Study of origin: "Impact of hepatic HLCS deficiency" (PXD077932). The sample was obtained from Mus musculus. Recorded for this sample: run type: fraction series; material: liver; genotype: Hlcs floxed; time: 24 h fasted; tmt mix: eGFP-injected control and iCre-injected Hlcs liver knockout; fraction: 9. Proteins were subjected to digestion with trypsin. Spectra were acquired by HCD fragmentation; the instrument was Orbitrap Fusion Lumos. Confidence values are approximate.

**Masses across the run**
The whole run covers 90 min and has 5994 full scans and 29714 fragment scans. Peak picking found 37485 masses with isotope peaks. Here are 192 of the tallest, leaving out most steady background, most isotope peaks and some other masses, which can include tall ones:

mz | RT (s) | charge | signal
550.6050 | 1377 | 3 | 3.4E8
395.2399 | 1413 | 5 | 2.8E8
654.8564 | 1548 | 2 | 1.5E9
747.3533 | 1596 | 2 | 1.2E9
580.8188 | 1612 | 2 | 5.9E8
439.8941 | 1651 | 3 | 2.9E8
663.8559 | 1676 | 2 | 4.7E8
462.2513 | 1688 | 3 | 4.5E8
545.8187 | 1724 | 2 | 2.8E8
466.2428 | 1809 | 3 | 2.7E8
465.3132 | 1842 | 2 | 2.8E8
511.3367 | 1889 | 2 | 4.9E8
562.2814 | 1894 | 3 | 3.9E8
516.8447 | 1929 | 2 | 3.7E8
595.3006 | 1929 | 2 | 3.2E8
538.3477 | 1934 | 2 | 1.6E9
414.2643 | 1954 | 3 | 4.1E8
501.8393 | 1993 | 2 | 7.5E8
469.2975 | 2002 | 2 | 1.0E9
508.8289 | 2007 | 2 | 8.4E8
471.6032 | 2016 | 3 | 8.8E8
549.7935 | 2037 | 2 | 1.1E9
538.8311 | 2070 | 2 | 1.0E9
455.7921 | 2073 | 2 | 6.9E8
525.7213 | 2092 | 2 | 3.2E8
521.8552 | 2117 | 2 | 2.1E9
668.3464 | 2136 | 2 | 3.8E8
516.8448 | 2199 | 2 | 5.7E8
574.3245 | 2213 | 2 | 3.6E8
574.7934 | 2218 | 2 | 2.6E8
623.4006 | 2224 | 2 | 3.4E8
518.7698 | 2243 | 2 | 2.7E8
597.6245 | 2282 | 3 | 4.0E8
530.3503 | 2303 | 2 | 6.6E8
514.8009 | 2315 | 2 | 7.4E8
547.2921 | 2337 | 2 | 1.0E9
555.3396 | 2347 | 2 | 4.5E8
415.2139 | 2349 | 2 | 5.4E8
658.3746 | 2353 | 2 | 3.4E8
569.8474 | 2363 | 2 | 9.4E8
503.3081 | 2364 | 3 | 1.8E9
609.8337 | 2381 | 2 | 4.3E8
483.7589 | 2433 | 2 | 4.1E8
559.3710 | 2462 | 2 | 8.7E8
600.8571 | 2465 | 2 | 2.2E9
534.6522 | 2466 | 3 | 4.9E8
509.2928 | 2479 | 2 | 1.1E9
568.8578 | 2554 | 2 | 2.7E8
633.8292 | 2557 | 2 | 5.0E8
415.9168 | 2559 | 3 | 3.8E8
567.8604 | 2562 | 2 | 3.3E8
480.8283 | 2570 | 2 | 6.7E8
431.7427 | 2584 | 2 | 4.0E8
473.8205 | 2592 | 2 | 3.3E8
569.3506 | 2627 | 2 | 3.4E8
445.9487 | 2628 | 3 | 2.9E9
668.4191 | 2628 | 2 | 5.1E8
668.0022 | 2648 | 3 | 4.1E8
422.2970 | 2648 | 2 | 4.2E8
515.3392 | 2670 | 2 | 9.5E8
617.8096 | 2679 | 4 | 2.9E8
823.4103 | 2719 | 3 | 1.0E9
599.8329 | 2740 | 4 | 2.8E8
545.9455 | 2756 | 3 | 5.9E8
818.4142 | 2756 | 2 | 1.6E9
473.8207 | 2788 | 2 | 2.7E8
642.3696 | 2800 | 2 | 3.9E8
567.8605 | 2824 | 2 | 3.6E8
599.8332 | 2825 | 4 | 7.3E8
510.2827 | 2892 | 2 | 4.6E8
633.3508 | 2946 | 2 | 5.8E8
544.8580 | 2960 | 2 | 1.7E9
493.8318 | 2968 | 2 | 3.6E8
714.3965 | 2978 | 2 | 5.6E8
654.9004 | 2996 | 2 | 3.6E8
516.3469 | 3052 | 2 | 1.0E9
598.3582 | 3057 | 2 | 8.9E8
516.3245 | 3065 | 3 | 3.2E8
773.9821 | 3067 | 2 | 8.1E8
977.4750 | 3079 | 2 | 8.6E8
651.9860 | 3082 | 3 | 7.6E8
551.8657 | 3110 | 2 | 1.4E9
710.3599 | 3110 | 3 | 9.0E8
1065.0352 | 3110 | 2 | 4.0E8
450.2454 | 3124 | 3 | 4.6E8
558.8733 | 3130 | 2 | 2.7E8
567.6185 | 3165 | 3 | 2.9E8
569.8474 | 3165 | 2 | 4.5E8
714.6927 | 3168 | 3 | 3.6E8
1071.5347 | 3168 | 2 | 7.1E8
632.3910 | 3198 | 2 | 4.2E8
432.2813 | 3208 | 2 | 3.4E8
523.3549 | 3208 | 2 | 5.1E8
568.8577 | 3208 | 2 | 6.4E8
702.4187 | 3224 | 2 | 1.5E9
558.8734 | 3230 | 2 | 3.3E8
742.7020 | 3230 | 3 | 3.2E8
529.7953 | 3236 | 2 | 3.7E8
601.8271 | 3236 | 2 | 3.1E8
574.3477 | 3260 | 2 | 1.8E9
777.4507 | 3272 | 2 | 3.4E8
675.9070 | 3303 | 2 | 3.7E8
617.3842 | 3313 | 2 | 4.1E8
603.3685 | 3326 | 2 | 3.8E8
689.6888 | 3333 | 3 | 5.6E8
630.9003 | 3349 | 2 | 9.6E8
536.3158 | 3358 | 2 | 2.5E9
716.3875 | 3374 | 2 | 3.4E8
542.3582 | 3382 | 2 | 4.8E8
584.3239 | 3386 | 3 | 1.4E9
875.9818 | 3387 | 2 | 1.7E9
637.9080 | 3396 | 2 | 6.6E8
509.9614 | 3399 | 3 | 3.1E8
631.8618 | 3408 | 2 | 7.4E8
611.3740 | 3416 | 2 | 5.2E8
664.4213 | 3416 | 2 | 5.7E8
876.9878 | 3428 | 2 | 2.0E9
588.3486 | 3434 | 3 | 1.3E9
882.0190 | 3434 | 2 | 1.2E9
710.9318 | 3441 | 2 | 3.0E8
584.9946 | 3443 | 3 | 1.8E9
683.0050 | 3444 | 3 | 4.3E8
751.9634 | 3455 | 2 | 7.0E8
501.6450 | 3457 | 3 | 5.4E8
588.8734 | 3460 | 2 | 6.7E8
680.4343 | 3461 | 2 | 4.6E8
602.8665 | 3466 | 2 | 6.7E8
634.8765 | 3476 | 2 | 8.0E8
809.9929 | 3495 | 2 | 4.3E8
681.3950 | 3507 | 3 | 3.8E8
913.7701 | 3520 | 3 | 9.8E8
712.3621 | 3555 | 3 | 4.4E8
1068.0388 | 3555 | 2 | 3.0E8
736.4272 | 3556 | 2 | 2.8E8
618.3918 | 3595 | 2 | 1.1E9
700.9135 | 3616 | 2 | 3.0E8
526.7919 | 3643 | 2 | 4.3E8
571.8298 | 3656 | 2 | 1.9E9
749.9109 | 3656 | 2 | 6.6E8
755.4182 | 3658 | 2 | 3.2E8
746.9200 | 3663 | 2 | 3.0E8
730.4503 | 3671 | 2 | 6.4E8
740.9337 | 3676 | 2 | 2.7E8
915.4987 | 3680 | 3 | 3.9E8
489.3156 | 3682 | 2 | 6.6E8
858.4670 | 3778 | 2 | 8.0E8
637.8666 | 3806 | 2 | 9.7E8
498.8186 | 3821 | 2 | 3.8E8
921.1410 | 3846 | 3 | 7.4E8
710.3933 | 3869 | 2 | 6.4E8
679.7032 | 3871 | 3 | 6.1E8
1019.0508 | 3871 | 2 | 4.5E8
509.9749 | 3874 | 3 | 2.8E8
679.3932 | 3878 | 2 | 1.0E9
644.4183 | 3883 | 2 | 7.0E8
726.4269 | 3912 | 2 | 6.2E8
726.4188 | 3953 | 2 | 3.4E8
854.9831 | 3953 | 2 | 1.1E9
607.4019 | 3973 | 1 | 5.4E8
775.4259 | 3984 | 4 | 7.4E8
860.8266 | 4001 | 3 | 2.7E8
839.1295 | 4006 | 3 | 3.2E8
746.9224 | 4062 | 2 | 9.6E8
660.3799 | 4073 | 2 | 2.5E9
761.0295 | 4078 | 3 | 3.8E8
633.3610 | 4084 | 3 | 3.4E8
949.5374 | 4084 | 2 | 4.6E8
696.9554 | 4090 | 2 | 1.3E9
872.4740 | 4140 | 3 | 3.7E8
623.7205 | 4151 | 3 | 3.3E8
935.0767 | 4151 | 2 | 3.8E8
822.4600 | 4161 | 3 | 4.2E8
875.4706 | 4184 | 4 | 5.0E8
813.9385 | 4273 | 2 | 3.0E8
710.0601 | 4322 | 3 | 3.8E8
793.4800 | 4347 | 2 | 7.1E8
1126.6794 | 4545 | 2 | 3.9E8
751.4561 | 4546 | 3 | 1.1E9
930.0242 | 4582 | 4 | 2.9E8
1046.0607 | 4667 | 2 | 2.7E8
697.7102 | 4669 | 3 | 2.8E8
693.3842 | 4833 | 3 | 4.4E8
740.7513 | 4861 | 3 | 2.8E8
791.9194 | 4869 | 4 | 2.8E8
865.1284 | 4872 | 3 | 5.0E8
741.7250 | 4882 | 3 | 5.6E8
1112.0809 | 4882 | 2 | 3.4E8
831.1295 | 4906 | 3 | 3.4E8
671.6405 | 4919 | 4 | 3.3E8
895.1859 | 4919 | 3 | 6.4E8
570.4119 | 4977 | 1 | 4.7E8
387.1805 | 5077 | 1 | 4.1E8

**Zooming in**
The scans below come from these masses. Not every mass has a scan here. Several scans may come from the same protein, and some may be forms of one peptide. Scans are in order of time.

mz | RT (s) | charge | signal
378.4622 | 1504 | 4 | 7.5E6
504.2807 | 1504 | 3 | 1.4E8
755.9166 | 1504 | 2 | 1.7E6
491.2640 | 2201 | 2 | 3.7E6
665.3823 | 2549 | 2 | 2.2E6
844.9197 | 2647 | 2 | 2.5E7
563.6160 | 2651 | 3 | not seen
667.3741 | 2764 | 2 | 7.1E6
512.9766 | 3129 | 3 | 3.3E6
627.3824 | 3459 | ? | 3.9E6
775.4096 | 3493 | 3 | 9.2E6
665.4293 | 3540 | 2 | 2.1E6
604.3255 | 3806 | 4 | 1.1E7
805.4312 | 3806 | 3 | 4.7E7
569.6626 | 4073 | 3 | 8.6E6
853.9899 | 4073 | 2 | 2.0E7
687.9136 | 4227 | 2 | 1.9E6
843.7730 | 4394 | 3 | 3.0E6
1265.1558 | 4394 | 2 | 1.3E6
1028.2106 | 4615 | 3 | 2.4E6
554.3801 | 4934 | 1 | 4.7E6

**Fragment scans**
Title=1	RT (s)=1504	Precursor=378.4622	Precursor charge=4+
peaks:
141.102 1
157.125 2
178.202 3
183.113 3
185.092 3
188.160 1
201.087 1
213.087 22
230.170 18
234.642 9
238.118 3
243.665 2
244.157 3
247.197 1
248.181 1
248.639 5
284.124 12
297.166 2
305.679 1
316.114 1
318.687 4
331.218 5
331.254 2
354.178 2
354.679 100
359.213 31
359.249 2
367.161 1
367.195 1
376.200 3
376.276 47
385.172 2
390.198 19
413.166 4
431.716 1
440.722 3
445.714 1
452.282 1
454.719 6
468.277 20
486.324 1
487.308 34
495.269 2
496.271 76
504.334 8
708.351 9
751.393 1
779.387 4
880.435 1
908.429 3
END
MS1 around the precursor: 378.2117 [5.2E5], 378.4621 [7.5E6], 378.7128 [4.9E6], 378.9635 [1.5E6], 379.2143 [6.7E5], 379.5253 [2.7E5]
Peak identities:
ion	m/z
y1	376.276
y2	504.334
b1	359.213
b2	496.271
b2^2	248.639
b3^2	297.166
b4	708.351
b4^2	354.679
b5	779.387
b5^2	390.198
b6	908.429
b6^2	454.719
y1-NH3	359.249
y2-H2O	486.324
y2-NH3	487.308
y2-NH3^2	244.157
b6-H2O^2	445.714
a1	331.218
a2	468.277
a5	751.393
a6	880.435
internal PD-CO	185.092
internal AE	201.087
internal PD	213.087
internal PDA	284.124
internal DAE	316.114
internal PDAE	413.166
cleaved tag	230.170
Best candidate: [+229.1629]-EHPDAEVQK[+229.1629]
Conf.: 99%
Source protein: Thiopurine S-methyltransferase (Tpmt, O55060)

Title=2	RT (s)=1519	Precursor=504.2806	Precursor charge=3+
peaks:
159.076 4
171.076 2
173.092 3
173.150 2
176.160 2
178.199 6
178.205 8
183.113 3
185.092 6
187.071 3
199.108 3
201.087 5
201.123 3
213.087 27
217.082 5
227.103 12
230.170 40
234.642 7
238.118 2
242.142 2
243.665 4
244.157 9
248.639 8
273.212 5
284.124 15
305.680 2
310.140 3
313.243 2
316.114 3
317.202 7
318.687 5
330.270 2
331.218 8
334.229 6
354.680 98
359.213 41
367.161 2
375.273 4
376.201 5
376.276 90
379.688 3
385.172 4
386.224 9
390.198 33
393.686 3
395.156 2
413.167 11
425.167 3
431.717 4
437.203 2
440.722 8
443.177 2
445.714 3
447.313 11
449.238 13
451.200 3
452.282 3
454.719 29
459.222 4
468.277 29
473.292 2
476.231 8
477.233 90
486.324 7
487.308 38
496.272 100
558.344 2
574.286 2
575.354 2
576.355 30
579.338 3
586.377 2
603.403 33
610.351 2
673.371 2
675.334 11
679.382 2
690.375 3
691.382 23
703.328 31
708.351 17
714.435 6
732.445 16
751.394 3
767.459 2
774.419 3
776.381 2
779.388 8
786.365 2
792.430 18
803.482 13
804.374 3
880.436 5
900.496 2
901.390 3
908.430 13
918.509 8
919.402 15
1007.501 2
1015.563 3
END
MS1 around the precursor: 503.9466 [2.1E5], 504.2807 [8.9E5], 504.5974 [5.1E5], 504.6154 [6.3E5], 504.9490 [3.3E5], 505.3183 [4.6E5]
Same neutral mass as scan 1, in a different charge state and at about the same time. Recurring here: that scan's b2^2, b4, b4^2, b5, b5^2, b6, b6^2 and y1.
Peak identities:
ion	m/z
y1	376.276
y3	603.403
y4	732.445
y5	803.482
y6	918.509
y7	1015.563
b1	359.213
b2	496.272
b2^2	248.639
b4	708.351
b4^2	354.680
b5	779.388
b5^2	390.198
b6	908.430
b6^2	454.719
b7	1007.501
y2-H2O	486.324
y2-NH3	487.308
y2-NH3^2	244.157
y3-NH3	586.377
y4-H2O	714.435
y6-H2O	900.496
b6-H2O^2	445.714
a1	331.218
a2	468.277
a5	751.394
a6	880.436
internal DA-CO	159.076
internal AE-CO	173.092
internal PD-CO	185.092
internal DA	187.071
internal AE	201.087
internal PD	213.087
internal PDA	284.124
internal DAE	316.114
internal PDAE	413.167
cleaved tag	230.170
Best candidate: [+229.1629]-EHPDAEVQK[+229.1629]
Conf.: 99%
Source protein: Thiopurine S-methyltransferase (Tpmt, O55060)

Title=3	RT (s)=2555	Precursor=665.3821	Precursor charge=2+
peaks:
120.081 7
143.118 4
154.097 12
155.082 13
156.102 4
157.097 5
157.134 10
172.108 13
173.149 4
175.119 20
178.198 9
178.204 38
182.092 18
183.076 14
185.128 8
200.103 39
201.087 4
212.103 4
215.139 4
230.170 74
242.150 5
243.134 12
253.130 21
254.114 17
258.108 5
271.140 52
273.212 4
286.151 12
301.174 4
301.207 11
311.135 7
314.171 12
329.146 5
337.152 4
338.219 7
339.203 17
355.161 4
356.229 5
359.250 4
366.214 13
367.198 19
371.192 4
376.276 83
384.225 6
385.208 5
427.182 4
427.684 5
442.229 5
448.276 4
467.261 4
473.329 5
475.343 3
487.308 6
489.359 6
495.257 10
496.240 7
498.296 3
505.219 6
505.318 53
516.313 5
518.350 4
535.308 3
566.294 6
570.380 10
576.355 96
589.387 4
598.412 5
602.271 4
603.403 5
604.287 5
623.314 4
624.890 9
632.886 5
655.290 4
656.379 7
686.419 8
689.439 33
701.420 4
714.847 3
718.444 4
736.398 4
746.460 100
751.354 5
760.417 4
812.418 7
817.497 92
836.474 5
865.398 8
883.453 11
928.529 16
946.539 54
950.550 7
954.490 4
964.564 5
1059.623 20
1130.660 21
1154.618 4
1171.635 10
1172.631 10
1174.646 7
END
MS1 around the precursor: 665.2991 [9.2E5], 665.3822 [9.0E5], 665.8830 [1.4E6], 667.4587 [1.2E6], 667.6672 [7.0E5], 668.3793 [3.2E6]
Peak identities:
ion	m/z
y1	376.276
y2	505.318
y3	576.355
y4	689.439
y5	746.460
y6	817.497
y7	946.539
y8	1059.623
y9	1130.660
b2	200.103
b3	271.140
b4	384.225
b10	954.490
y1-NH3	359.250
y2-H2O	487.308
y7-H2O	928.529
b2-H2O	182.092
b2-NH3	183.076
b3-H2O	253.130
b3-NH3	254.114
b4-H2O	366.214
b4-NH3	367.198
b5-H2O	495.257
b5-NH3	496.240
b6-H2O	566.294
b7-H2O	623.314
b8-H2O	736.398
a2	172.108
a4	356.229
prec-H2O^2	656.379
internal AL-CO	157.134
internal AL	185.128
internal EA	201.087
internal LE-CO	215.139
internal AGL	242.150
internal LE	243.134
internal EAG	258.108
internal ALE	314.171
internal LEAG	371.192
internal AALE	385.208
cleaved tag	230.170
Best candidate: QAALEAGLAEK[+229.1629]
Conf.: 99%
Source protein: Valine--tRNA ligase, mitochondrial (Vars2, Q3U2A8)

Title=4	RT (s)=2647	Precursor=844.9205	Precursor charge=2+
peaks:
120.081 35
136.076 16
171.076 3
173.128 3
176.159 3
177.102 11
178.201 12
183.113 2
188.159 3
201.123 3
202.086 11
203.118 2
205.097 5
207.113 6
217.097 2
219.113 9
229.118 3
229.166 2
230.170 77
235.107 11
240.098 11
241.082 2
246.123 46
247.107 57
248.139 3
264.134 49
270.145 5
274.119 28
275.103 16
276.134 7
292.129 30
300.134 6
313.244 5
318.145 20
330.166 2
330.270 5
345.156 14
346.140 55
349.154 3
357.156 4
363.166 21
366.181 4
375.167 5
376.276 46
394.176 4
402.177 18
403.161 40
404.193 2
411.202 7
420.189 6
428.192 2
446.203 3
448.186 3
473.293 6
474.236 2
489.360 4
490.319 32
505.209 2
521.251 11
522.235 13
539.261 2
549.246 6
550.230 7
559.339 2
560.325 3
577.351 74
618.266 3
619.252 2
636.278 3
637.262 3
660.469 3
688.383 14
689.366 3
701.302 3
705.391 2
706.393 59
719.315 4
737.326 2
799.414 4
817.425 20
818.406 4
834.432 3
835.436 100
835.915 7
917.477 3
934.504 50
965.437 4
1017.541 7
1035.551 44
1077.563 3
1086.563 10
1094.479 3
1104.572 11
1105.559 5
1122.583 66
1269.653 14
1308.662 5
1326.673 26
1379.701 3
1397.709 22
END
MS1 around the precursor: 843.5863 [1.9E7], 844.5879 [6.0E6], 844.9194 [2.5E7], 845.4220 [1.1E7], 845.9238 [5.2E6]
Peak identities:
ion	m/z
y1	376.276
y2	490.319
y3	577.351
y4	706.393
y5	835.436
y6	934.504
y7	1035.551
y8	1122.583
y9	1269.653
y10	1326.673
y11	1397.709
b2	292.129
b3	363.166
b4	420.189
y2-NH3	473.293
y3-H2O	559.339
y3-NH3	560.325
y4-H2O	688.383
y4-NH3	689.366
y5-H2O	817.425
y5-NH3	818.406
y6-NH3	917.477
y7-H2O	1017.541
y8-H2O	1104.572
y8-NH3	1105.559
y10-H2O	1308.662
y11-H2O	1379.701
b2-H2O	274.119
b2-NH3	275.103
b3-H2O	345.156
b3-NH3	346.140
b4-H2O	402.177
b4-NH3	403.161
b5-H2O	549.246
b5-NH3	550.230
b6-H2O	636.278
b6-NH3	637.262
b7-H2O	737.326
b9-H2O	965.437
b10-H2O	1094.479
a2	264.134
prec-H2O^2	835.915
internal TV-CO	173.128
internal GF-CO	177.102
internal TV-H2O	183.113
internal TV	201.123
internal GF	205.097
internal YA-CO	207.113
internal VE	229.118
internal YA	235.107
internal AGF	276.134
internal TVE	330.166
F immonium	120.081
Y immonium	136.076
cleaved tag	230.170
Best candidate: QYAGFSTVEESNK[+229.1629]
Conf.: 99%
Source protein: Methylmalonyl-CoA mutase, mitochondrial (Mmut, P16332)

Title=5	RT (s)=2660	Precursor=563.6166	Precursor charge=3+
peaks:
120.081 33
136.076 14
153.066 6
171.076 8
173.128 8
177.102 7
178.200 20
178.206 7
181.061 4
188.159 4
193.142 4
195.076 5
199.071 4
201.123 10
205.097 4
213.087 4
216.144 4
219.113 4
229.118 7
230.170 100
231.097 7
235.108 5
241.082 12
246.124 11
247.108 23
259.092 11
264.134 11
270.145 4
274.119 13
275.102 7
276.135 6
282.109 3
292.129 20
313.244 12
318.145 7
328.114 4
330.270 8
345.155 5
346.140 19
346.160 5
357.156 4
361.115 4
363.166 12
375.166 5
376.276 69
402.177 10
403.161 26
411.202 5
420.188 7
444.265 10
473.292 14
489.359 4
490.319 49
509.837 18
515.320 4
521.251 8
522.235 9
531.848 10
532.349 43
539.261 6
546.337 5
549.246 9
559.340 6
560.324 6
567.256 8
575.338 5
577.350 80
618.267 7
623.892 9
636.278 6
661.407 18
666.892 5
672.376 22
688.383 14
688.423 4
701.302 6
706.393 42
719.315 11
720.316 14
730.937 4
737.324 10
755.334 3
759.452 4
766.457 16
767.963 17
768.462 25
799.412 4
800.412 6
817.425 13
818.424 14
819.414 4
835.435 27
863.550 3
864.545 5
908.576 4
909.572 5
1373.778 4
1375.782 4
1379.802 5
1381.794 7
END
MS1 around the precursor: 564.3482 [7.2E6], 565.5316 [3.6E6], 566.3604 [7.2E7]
The same neutral mass as scan 4, in a different charge state and at about the same time. Shared peaks include that scan's b2, b3, b4, y1, y2, y3, y4 and y5.
Peak identities:
ion	m/z
y1	376.276
y2	490.319
y3	577.350
y4	706.393
y5	835.435
b2	292.129
b3	363.166
b4	420.188
b5	567.256
b7	755.334
y2-NH3	473.292
y3-H2O	559.340
y3-NH3	560.324
y4-H2O	688.383
y5-H2O	817.425
b2-H2O	274.119
b2-NH3	275.102
b3-H2O	345.155
b3-NH3	346.140
b4-H2O	402.177
b4-NH3	403.161
b5-H2O	549.246
b6-H2O	636.278
b7-H2O	737.324
a2	264.134
a5	539.261
internal TV-CO	173.128
internal GF-CO	177.102
internal TV	201.123
internal GF	205.097
internal VE	229.118
internal EE-CO	231.097
internal YA	235.108
internal EE-H2O	241.082
internal EE	259.092
internal AGF	276.135
F immonium	120.081
Y immonium	136.076
cleaved tag	230.170
Best candidate: QYAGFSTVEESNK[+229.1629]
Conf.: 99%
Source protein: Methylmalonyl-CoA mutase, mitochondrial (Mmut, P16332)

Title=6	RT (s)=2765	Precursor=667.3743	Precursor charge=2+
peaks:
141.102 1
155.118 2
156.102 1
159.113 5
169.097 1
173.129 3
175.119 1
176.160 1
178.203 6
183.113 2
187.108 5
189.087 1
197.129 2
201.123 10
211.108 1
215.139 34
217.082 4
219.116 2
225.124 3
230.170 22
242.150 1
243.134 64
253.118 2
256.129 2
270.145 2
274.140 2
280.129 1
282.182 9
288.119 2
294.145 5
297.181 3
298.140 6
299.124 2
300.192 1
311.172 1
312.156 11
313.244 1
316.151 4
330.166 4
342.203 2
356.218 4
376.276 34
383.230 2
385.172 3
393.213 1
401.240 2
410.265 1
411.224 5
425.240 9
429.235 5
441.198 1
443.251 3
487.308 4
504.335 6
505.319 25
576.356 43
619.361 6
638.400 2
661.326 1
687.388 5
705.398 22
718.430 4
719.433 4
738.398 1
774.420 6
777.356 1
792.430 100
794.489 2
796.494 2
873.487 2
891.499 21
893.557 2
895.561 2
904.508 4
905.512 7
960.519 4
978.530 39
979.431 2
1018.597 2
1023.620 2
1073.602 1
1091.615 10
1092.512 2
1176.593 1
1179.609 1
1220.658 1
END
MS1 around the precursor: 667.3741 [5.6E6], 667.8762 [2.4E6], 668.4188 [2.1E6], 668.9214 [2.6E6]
Peak identities:
ion	m/z
y1	376.276
y2	505.319
y3	576.356
y4	705.398
y5	792.430
y6	891.499
y7	978.530
y8	1091.615
y9	1220.658
b2	243.134
b3	356.218
b4	443.251
y2-H2O	487.308
y4-H2O	687.388
y5-H2O	774.420
y6-H2O	873.487
y7-H2O	960.519
y8-H2O	1073.602
b2-H2O	225.124
b4-H2O	425.240
a2	215.139
internal SV-CO	159.113
internal SV-H2O	169.097
internal IS-CO	173.129
internal IS-H2O	183.113
internal SV	187.108
internal SE-CO	189.087
internal IS	201.123
internal SE	217.082
internal SVS-H2O	256.129
internal SVS	274.140
internal ISV-H2O	282.182
internal SEA	288.119
internal VSE-H2O	298.140
internal ISV	300.192
internal EIS-H2O	312.156
internal VSE	316.151
internal EIS	330.166
internal EISV	429.235
cleaved tag	230.170
Best candidate: IEISVSEAEK[+229.1629]
Conf.: 99%
Source protein: Sorting nexin-4 (Snx4, Q91YJ2)

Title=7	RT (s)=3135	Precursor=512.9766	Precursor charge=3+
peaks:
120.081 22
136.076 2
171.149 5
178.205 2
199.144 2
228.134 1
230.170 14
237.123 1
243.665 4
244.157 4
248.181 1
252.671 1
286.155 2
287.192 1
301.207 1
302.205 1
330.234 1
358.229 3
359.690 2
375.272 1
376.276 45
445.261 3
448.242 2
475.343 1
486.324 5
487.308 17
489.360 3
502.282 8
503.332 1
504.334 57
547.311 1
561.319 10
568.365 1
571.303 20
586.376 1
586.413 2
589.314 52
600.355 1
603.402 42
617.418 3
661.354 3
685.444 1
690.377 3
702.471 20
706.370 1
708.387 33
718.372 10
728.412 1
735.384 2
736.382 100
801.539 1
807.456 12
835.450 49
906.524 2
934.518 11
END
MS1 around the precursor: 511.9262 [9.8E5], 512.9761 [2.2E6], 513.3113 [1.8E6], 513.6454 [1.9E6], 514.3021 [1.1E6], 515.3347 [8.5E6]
Peak identities:
ion	m/z
y1	376.276
y2	504.334
y2^2	252.671
y3	603.402
y3^2	302.205
y4	702.471
y5	801.539
b1	287.192
b2	358.229
b3	445.261
b4	502.282
b5	589.314
b6	736.382
b7	835.450
b8	934.518
y2-H2O	486.324
y2-NH3	487.308
y2-NH3^2	244.157
y3-NH3	586.376
y4-NH3	685.444
b5-H2O	571.303
b6-H2O	718.372
a2	330.234
a5	561.319
a6	708.387
a7	807.456
a8	906.524
internal VV-CO	171.149
internal VV	199.144
internal VQ	228.134
F immonium	120.081
cleaved tag	230.170
Best candidate: [+229.1629]-GASGSFVVVQK[+229.1629]
Conf.: 99%
Source protein: Heterochromatin protein 1-binding protein 3 (Hp1bp3, Q3TEA8)

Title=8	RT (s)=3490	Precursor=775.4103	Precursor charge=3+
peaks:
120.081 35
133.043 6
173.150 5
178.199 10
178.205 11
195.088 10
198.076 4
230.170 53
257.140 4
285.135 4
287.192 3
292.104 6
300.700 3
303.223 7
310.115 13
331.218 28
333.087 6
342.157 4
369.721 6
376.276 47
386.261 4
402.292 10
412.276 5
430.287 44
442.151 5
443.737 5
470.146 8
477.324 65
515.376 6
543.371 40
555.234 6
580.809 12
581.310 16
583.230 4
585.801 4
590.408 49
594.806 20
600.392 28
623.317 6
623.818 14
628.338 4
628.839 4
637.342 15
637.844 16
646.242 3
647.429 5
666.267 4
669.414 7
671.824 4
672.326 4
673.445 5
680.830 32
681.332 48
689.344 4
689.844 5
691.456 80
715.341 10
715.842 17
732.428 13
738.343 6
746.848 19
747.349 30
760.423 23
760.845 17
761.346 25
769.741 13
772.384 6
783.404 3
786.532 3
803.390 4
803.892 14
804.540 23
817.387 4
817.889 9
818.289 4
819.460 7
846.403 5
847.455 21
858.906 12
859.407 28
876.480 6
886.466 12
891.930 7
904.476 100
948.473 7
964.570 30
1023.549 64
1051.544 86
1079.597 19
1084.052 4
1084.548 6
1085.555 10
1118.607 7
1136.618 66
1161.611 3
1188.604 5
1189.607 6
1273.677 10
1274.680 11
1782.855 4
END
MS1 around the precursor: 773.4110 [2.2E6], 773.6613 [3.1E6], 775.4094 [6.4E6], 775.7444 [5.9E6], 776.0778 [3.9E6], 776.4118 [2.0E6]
Peak identities:
ion	m/z
y1	376.276
y2	477.324
y3	590.408
y4	691.456
y5	804.540
y6	964.570
y7	1079.597
y8	1136.618
y9	1273.677
y9^2	637.342
b1	331.218
b2	430.287
b3	543.371
b4	600.392
b5	760.423
b6	847.455
b7	904.476
b8	1051.544
b9	1188.604
b9^2	594.806
b10^2	623.317
b11^2	680.830
b12^2	760.845
b13^2	817.387
y3-NH3^2	287.192
y4-H2O	673.445
y5-H2O	786.532
y8-H2O	1118.607
y9-H2O^2	628.338
b2-H2O	412.276
b7-H2O	886.466
b9-H2O^2	585.801
b11-H2O^2	671.824
b14-H2O^2	858.906
a1	303.223
a2	402.292
a3	515.376
a5	732.428
a6	819.460
a7	876.480
a8	1023.549
prec-NH3^3	769.741
internal HG	195.088
internal FH-CO	257.140
internal FH	285.135
internal HGD	310.115
internal GDC[+57.0215]	333.087
internal GFH	342.157
internal HGDC[+57.0215]	470.146
F immonium	120.081
C(cam) immonium	133.043
cleaved tag	230.170
y9-H2O^2 iso1	628.839
y9^2 iso1	637.844
b11-H2O^2 iso1	672.326
b11^2 iso1	681.332
b12^2 iso1	761.346
b9 iso1	1189.607
y9 iso1	1274.680
Best candidate: [+229.1629]-TVIGC[+57.0215]SGFHGDC[+57.0215]LTLTK[+229.1629]
Conf.: 99%
Source protein: Proteasome subunit beta type-1 (Psmb1, O09061)

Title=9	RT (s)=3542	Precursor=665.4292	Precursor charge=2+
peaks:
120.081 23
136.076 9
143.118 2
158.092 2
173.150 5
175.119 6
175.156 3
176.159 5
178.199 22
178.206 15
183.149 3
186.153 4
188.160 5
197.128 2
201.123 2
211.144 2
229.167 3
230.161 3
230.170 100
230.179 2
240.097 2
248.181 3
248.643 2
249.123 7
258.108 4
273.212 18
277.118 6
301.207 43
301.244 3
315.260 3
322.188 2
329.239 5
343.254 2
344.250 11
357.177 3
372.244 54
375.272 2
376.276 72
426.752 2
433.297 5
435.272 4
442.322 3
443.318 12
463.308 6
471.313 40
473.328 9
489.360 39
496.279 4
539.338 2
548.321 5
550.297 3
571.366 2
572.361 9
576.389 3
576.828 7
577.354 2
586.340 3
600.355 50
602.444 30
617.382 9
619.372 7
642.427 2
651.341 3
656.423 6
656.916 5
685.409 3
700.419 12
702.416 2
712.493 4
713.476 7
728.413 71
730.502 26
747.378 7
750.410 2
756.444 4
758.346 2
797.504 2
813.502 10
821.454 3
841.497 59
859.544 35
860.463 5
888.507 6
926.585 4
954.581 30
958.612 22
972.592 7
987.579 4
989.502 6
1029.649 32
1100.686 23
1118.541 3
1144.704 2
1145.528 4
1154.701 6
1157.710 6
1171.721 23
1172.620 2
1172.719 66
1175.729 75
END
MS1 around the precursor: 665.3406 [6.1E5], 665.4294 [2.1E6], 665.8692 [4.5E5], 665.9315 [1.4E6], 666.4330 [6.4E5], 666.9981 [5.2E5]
Peak identities:
ion	m/z
y1	376.276
y2	489.360
y3	602.444
y4	730.502
y5	859.544
y6	958.612
y7	1029.649
b1	301.207
b2	372.244
b3	471.313
b4	600.355
b5	728.413
b6	841.497
b7	954.581
y4-H2O	712.493
y4-NH3	713.476
a1	273.212
a2	344.250
a3	443.318
a4	572.361
a5	700.419
a6	813.502
a7	926.585
prec-H2O^2	656.423
prec-NH3^2	656.916
internal EQ-H2O	240.097
internal EQ	258.108
internal VEQ	357.177
cleaved tag	230.170
Best candidate: [+229.1629]-AAVEQLLK[+229.1629]
Conf.: 99%
Source protein: Symplekin (Sympk, Q80X82)

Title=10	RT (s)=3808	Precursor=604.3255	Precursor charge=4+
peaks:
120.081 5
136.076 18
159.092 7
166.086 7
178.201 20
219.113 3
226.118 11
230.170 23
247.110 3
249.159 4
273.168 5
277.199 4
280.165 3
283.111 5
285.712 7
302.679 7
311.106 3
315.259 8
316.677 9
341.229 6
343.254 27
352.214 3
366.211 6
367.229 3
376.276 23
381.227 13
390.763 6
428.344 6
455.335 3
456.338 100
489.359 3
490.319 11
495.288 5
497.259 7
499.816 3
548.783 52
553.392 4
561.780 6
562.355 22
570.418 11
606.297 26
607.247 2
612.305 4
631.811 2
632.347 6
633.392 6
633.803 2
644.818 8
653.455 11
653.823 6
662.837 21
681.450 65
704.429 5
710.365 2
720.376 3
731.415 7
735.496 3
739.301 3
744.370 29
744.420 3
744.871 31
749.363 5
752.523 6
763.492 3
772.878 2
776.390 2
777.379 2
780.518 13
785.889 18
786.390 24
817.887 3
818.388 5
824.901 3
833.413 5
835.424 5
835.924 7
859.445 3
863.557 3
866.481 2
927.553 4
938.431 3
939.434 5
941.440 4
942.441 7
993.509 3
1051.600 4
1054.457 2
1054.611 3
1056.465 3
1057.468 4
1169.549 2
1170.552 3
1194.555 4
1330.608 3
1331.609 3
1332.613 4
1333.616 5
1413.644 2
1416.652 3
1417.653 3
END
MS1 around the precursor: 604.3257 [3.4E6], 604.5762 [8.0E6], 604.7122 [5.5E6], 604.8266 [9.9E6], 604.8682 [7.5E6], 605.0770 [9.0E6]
Peak identities:
ion	m/z
y1	376.276
y2	490.319
y4^2	381.227
y7^2	548.783
y8^2	606.297
y9^2	662.837
y10^2	744.370
y11^2	817.887
b1	343.254
b2	456.338
b3	553.392
b4	681.450
b5	780.518
b6	927.553
y4-NH3	744.420
y5-NH3	859.445
y8-NH3	1194.555
y11-CH4SO^2	785.889
b5-NH3	763.492
b6-CH4SO	863.557
a1	315.259
a2	428.344
a4	653.455
a5	752.523
internal PQ	226.118
internal VM[+15.9949]	247.110
internal M[+15.9949]Y-CO	283.111
internal M[+15.9949]Y	311.106
Y immonium	136.076
cleaved tag	230.170
y10^2 iso1	744.871
y11-CH4SO^2 iso1	786.390
y11^2 iso1	818.388
Best candidate: [+229.1629]-LLPQVM[+15.9949]YLDGYDRDNK[+229.1629]
Conf.: 99%
Source protein: Acidic leucine-rich nuclear phosphoprotein 32 family member A (Anp32a, O35381)
Probable co-eluting peptide: [+229.1629]-HQHVFDETTLNNFM[+15.9949]GLGQAAWK[+229.1629], charge 5, m/z 604.51; its peaks: b2 495.288, y2 562.355, b3 632.347, y3 633.392, y4 704.429, b4 731.415, b6 993.509

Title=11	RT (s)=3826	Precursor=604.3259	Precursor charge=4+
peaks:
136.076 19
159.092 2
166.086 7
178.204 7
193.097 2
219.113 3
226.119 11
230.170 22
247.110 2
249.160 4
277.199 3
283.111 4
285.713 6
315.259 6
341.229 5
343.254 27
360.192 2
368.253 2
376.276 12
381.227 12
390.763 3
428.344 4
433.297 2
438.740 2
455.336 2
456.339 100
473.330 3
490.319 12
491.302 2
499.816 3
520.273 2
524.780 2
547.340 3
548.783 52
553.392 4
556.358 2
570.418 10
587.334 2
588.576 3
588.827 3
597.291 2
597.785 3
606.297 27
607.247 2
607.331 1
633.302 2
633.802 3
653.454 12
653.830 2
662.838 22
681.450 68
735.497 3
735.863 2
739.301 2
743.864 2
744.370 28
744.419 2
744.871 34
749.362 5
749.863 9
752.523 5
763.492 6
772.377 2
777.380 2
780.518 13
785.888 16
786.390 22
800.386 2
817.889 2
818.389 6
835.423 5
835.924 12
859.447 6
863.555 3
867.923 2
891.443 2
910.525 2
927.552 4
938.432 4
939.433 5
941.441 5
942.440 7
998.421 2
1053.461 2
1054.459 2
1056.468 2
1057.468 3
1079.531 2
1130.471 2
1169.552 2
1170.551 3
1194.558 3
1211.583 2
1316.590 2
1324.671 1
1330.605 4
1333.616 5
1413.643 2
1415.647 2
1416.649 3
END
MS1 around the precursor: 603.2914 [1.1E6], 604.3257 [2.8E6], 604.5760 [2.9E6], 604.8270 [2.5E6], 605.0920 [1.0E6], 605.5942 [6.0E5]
The same precursor as scan 10 and at about the same time. Recurring here: scan 10's y1, y2, y4^2, y7^2, y8^2, y9^2, y10^2 and y11^2.
Peak identities:
ion	m/z
y1	376.276
y2	490.319
y4^2	381.227
y5^2	438.740
y6^2	520.273
y7^2	548.783
y8	1211.583
y8^2	606.297
y9	1324.671
y9^2	662.838
y10^2	744.370
y11^2	817.889
b1	343.254
b2	456.339
b3	553.392
b4	681.450
b5	780.518
b6	927.552
y3-H2O	587.334
y4-NH3	744.419
y5-NH3	859.447
y7-NH3	1079.531
y8-NH3	1194.558
y8-H2O^2	597.291
y8-NH3^2	597.785
y9-H2O^2	653.830
y10-NH3^2	735.863
y11-CH4SO^2	785.888
b5-NH3	763.492
b6-CH4SO	863.555
b6-NH3	910.525
a1	315.259
a2	428.344
a4	653.454
a5	752.523
internal PQ	226.119
internal VM[+15.9949]	247.110
Y immonium	136.076
cleaved tag	230.170
y10^2 iso1	744.871
y11-CH4SO^2 iso1	786.390
Best candidate: [+229.1629]-LLPQVM[+15.9949]YLDGYDRDNK[+229.1629]
Conf.: 99%
Source protein: Acidic leucine-rich nuclear phosphoprotein 32 family member A (Anp32a, O35381)

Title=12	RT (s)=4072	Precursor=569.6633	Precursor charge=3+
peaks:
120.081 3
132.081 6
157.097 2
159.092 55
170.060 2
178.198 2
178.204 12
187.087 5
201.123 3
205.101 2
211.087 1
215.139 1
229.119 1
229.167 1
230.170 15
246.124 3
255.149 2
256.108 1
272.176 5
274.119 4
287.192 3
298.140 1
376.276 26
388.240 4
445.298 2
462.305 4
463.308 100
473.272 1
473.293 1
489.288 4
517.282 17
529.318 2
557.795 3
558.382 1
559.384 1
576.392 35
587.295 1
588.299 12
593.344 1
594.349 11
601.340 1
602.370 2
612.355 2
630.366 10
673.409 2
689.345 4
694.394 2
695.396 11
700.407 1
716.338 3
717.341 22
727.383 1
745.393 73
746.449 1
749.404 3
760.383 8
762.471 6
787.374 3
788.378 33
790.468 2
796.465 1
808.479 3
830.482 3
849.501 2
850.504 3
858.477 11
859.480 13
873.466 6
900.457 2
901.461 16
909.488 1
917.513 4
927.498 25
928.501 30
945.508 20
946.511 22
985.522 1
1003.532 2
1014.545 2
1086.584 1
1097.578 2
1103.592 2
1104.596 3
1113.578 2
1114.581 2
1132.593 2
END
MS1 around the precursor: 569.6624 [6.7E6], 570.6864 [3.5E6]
Peak identities:
ion	m/z
y1	376.276
y2	463.308
y3	576.392
y4	762.471
y5	849.501
b1	287.192
b2	388.240
b3	517.282
b4	630.366
b5	745.393
b6	858.477
b7	945.508
y2-H2O	445.298
y3-H2O	558.382
b4-H2O	612.355
b5-H2O	727.383
b7-H2O	927.498
b8-H2O	1113.578
a3	489.288
a4	602.370
a6	830.482
a7	917.513
internal LS	201.123
internal LD	229.119
internal SW-CO	246.124
internal SW-H2O	256.108
internal SW	274.119
W immonium	159.092
cleaved tag	230.170
b7 iso1	946.511
Best candidate: [+229.1629]-GTELDLSWISK[+229.1629]
Conf.: 99%
Source protein: Deoxyribose-phosphate aldolase (Dera, Q91YP3)
Probable co-eluting peptide: [+229.1629]-GWDEALLTMSK[+229.1629], charge 3, m/z 570.32; its peaks: b2 473.272, b3 588.299, y3 594.349, y4 695.396, b4 717.341, b5 788.378, y5 808.479, b6 901.461, b7 1014.545

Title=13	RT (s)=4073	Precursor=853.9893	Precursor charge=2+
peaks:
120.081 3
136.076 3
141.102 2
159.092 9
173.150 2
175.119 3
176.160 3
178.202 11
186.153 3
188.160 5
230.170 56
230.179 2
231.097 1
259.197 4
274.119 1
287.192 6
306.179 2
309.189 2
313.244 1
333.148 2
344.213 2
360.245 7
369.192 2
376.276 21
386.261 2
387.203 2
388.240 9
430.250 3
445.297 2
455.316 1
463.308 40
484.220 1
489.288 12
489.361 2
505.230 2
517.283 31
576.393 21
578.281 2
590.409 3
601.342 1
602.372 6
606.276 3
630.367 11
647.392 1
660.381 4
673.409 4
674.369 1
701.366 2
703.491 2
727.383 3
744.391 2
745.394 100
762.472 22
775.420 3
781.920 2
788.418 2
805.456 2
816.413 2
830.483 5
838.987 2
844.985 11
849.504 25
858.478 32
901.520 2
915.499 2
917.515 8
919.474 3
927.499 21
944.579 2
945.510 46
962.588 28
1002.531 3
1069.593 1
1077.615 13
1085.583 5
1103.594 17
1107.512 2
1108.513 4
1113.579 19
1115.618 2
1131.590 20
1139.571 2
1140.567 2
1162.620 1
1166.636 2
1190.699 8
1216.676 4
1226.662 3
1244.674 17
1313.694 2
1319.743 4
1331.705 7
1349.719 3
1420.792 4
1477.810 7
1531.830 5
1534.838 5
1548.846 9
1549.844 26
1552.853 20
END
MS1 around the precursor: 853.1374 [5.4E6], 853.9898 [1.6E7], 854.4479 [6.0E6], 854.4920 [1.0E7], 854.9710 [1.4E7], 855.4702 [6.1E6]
The same neutral mass as scan 12, in a different charge state and at about the same time. Recurring here: that scan's b5, b6, b7, y1, y2, y3, y4 and y5.
Peak identities:
ion	m/z
y1	376.276
y2	463.308
y3	576.393
y4	762.472
y5	849.504
y6	962.588
y7	1077.615
y8	1190.699
y9	1319.743
y9^2	660.381
y10	1420.792
b1	287.192
b2	388.240
b3	517.283
b4	630.367
b5	745.394
b6	858.478
b7	945.510
b8	1131.590
b9	1244.674
b10	1331.705
y2-H2O	445.297
y6-H2O	944.579
b5-H2O	727.383
b7-H2O	927.499
b8-H2O	1113.579
b9-H2O	1226.662
b10-H2O	1313.694
a1	259.197
a2	360.245
a3	489.288
a4	602.372
a6	830.483
a7	917.515
a8	1103.594
a9	1216.676
prec-H2O^2	844.985
internal TE	231.097
internal SW	274.119
internal LSW-H2O	369.192
internal LSW	387.203
W immonium	159.092
cleaved tag	230.170
Best candidate: [+229.1629]-GTELDLSWISK[+229.1629]
Conf.: 99%
Source protein: Deoxyribose-phosphate aldolase (Dera, Q91YP3)

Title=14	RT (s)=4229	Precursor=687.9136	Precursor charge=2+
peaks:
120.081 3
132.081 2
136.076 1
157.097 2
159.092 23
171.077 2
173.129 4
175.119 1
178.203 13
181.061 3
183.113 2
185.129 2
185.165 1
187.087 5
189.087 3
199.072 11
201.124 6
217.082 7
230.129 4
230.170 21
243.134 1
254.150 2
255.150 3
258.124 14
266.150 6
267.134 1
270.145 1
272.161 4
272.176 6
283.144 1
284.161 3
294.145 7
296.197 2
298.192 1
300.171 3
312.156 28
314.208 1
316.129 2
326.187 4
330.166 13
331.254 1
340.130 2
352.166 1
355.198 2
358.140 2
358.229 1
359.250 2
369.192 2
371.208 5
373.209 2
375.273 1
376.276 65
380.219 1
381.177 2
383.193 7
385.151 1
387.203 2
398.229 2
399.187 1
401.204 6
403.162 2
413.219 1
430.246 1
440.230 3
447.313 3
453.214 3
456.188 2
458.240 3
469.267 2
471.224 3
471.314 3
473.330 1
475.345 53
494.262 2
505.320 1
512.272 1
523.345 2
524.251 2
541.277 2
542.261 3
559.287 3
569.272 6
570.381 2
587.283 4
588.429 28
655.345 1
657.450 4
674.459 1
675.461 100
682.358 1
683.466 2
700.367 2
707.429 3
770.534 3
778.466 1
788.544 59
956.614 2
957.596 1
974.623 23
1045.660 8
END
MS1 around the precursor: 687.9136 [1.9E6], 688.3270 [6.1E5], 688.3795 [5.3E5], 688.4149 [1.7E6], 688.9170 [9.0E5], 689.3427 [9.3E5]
Peak identities:
ion	m/z
y1	376.276
y2	475.345
y3	588.429
y4	675.461
y5	788.544
y6	974.623
y7	1045.660
b2	217.082
b3	330.166
b4	401.204
b5	587.283
b6	700.367
y1-NH3	359.250
y4-H2O	657.450
y5-H2O	770.534
y6-H2O	956.614
y6-NH3	957.596
b2-H2O	199.072
b3-H2O	312.156
b4-H2O	383.193
b5-H2O	569.272
b6-H2O	682.358
a2	189.087
a4	373.209
a5	559.287
internal SL-CO	173.129
internal SL-H2O	183.113
internal LA	185.129
internal SL	201.124
internal AW-CO	230.129
internal SLA-H2O	254.150
internal AW	258.124
internal SLA	272.161
internal WL-CO	272.176
internal LSL-H2O	296.197
internal WL	300.171
internal LSL	314.208
internal WLS-H2O	369.192
internal LAW	371.208
internal WLS	387.203
internal SLAW	458.240
W immonium	159.092
cleaved tag	230.170
Best candidate: ESLAWLSLVK[+229.1629]
Conf.: 99%
Source protein: Deoxyribose-phosphate aldolase (Dera, Q91YP3)

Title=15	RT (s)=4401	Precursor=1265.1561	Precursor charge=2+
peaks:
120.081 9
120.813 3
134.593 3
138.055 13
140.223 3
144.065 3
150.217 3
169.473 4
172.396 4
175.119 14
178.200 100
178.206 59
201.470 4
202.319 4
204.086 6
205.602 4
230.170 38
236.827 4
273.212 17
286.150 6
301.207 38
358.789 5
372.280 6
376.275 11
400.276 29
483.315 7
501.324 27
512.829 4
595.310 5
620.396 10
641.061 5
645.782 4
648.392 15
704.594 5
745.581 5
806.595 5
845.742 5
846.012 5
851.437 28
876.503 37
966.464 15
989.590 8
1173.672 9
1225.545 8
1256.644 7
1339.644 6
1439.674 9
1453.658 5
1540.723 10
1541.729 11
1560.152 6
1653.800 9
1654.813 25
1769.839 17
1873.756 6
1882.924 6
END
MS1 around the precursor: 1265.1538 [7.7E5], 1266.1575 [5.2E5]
Peak identities:
ion	m/z
y1	175.119
y7	851.437
y8	966.464
y11	1225.545
y13	1439.674
y14	1540.723
y15	1653.800
b1	301.207
b2	400.276
b3	501.324
b4	648.392
b6	876.503
b7	989.590
y2-NH3	286.150
b3-H2O	483.315
b9-H2O	1173.672
a1	273.212
a2	372.280
a4	620.396
prec-NH3^2	1256.644
F immonium	120.081
cleaved tag	230.170
y14 iso1	1541.729
Best candidate: [+229.1629]-AVTFIDLTTLSGDDTFSNVQR
Conf.: 99%
Source protein: Deoxyribose-phosphate aldolase (Dera, Q91YP3)

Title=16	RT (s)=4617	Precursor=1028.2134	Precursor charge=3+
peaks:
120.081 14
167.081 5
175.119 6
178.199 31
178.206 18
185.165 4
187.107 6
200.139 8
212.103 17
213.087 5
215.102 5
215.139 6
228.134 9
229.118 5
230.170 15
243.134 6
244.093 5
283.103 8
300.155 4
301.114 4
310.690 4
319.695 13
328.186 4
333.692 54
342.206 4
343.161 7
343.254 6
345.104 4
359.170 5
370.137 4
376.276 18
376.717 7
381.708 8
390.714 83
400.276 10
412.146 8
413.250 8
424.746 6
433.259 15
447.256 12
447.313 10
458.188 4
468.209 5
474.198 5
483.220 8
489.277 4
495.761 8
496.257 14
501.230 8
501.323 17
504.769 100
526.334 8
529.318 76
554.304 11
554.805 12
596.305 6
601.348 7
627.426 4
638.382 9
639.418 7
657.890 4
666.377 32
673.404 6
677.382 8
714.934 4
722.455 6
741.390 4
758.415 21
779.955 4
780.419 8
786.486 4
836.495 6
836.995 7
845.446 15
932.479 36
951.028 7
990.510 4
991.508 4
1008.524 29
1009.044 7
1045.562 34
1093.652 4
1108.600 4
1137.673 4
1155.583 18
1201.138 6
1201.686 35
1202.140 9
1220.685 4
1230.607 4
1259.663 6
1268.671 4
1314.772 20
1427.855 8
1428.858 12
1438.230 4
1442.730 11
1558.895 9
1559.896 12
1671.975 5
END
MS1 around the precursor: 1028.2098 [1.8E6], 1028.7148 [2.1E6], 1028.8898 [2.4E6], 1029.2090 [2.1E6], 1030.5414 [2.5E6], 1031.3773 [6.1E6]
Peak identities: no assignments
Best candidate: unidentified

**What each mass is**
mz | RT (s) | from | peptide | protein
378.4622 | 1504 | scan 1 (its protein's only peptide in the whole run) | [+229.1629]-EHPDAEVQK[+229.1629] | Tpmt (rests on one peptide)
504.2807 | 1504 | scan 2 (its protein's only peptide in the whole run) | [+229.1629]-EHPDAEVQK[+229.1629] | Tpmt (rests on one peptide)
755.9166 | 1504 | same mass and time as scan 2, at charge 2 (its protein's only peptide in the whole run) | [+229.1629]-EHPDAEVQK[+229.1629] | Tpmt (rests on one peptide)
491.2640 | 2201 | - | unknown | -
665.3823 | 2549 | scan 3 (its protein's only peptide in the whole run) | QAALEAGLAEK[+229.1629] | Vars2 (rests on one peptide)
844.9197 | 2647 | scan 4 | QYAGFSTVEESNK[+229.1629] | Mmut
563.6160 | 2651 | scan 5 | QYAGFSTVEESNK[+229.1629] | Mmut
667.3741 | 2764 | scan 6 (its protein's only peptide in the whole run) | IEISVSEAEK[+229.1629] | Snx4 (rests on one peptide)
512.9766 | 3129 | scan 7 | [+229.1629]-GASGSFVVVQK[+229.1629] | Hp1bp3
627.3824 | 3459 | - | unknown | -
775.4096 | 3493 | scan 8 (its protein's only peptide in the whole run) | [+229.1629]-TVIGC[+57.0215]SGFHGDC[+57.0215]LTLTK[+229.1629] | Psmb1 (rests on one peptide)
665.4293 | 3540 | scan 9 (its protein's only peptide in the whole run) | [+229.1629]-AAVEQLLK[+229.1629] | Sympk (rests on one peptide)
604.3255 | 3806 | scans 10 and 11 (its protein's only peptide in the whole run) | [+229.1629]-LLPQVM[+15.9949]YLDGYDRDNK[+229.1629] | Anp32a (rests on one peptide)
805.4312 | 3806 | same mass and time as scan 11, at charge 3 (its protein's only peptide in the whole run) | [+229.1629]-LLPQVM[+15.9949]YLDGYDRDNK[+229.1629] | Anp32a (rests on one peptide)
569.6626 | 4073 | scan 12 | [+229.1629]-GTELDLSWISK[+229.1629] | Dera
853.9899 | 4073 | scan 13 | [+229.1629]-GTELDLSWISK[+229.1629] | Dera
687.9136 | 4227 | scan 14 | ESLAWLSLVK[+229.1629] | Dera
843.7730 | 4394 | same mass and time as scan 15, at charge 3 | [+229.1629]-AVTFIDLTTLSGDDTFSNVQR | Dera
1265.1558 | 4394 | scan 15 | [+229.1629]-AVTFIDLTTLSGDDTFSNVQR | Dera
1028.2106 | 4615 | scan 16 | unknown | -
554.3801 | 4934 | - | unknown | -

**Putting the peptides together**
- Scans 12, 13, 14 and 15: 3 peptides of Deoxyribose-phosphate aldolase (Dera, Q91YP3). These scans cover residues 7-17, 50-70 and 264-273 of its 318 residues.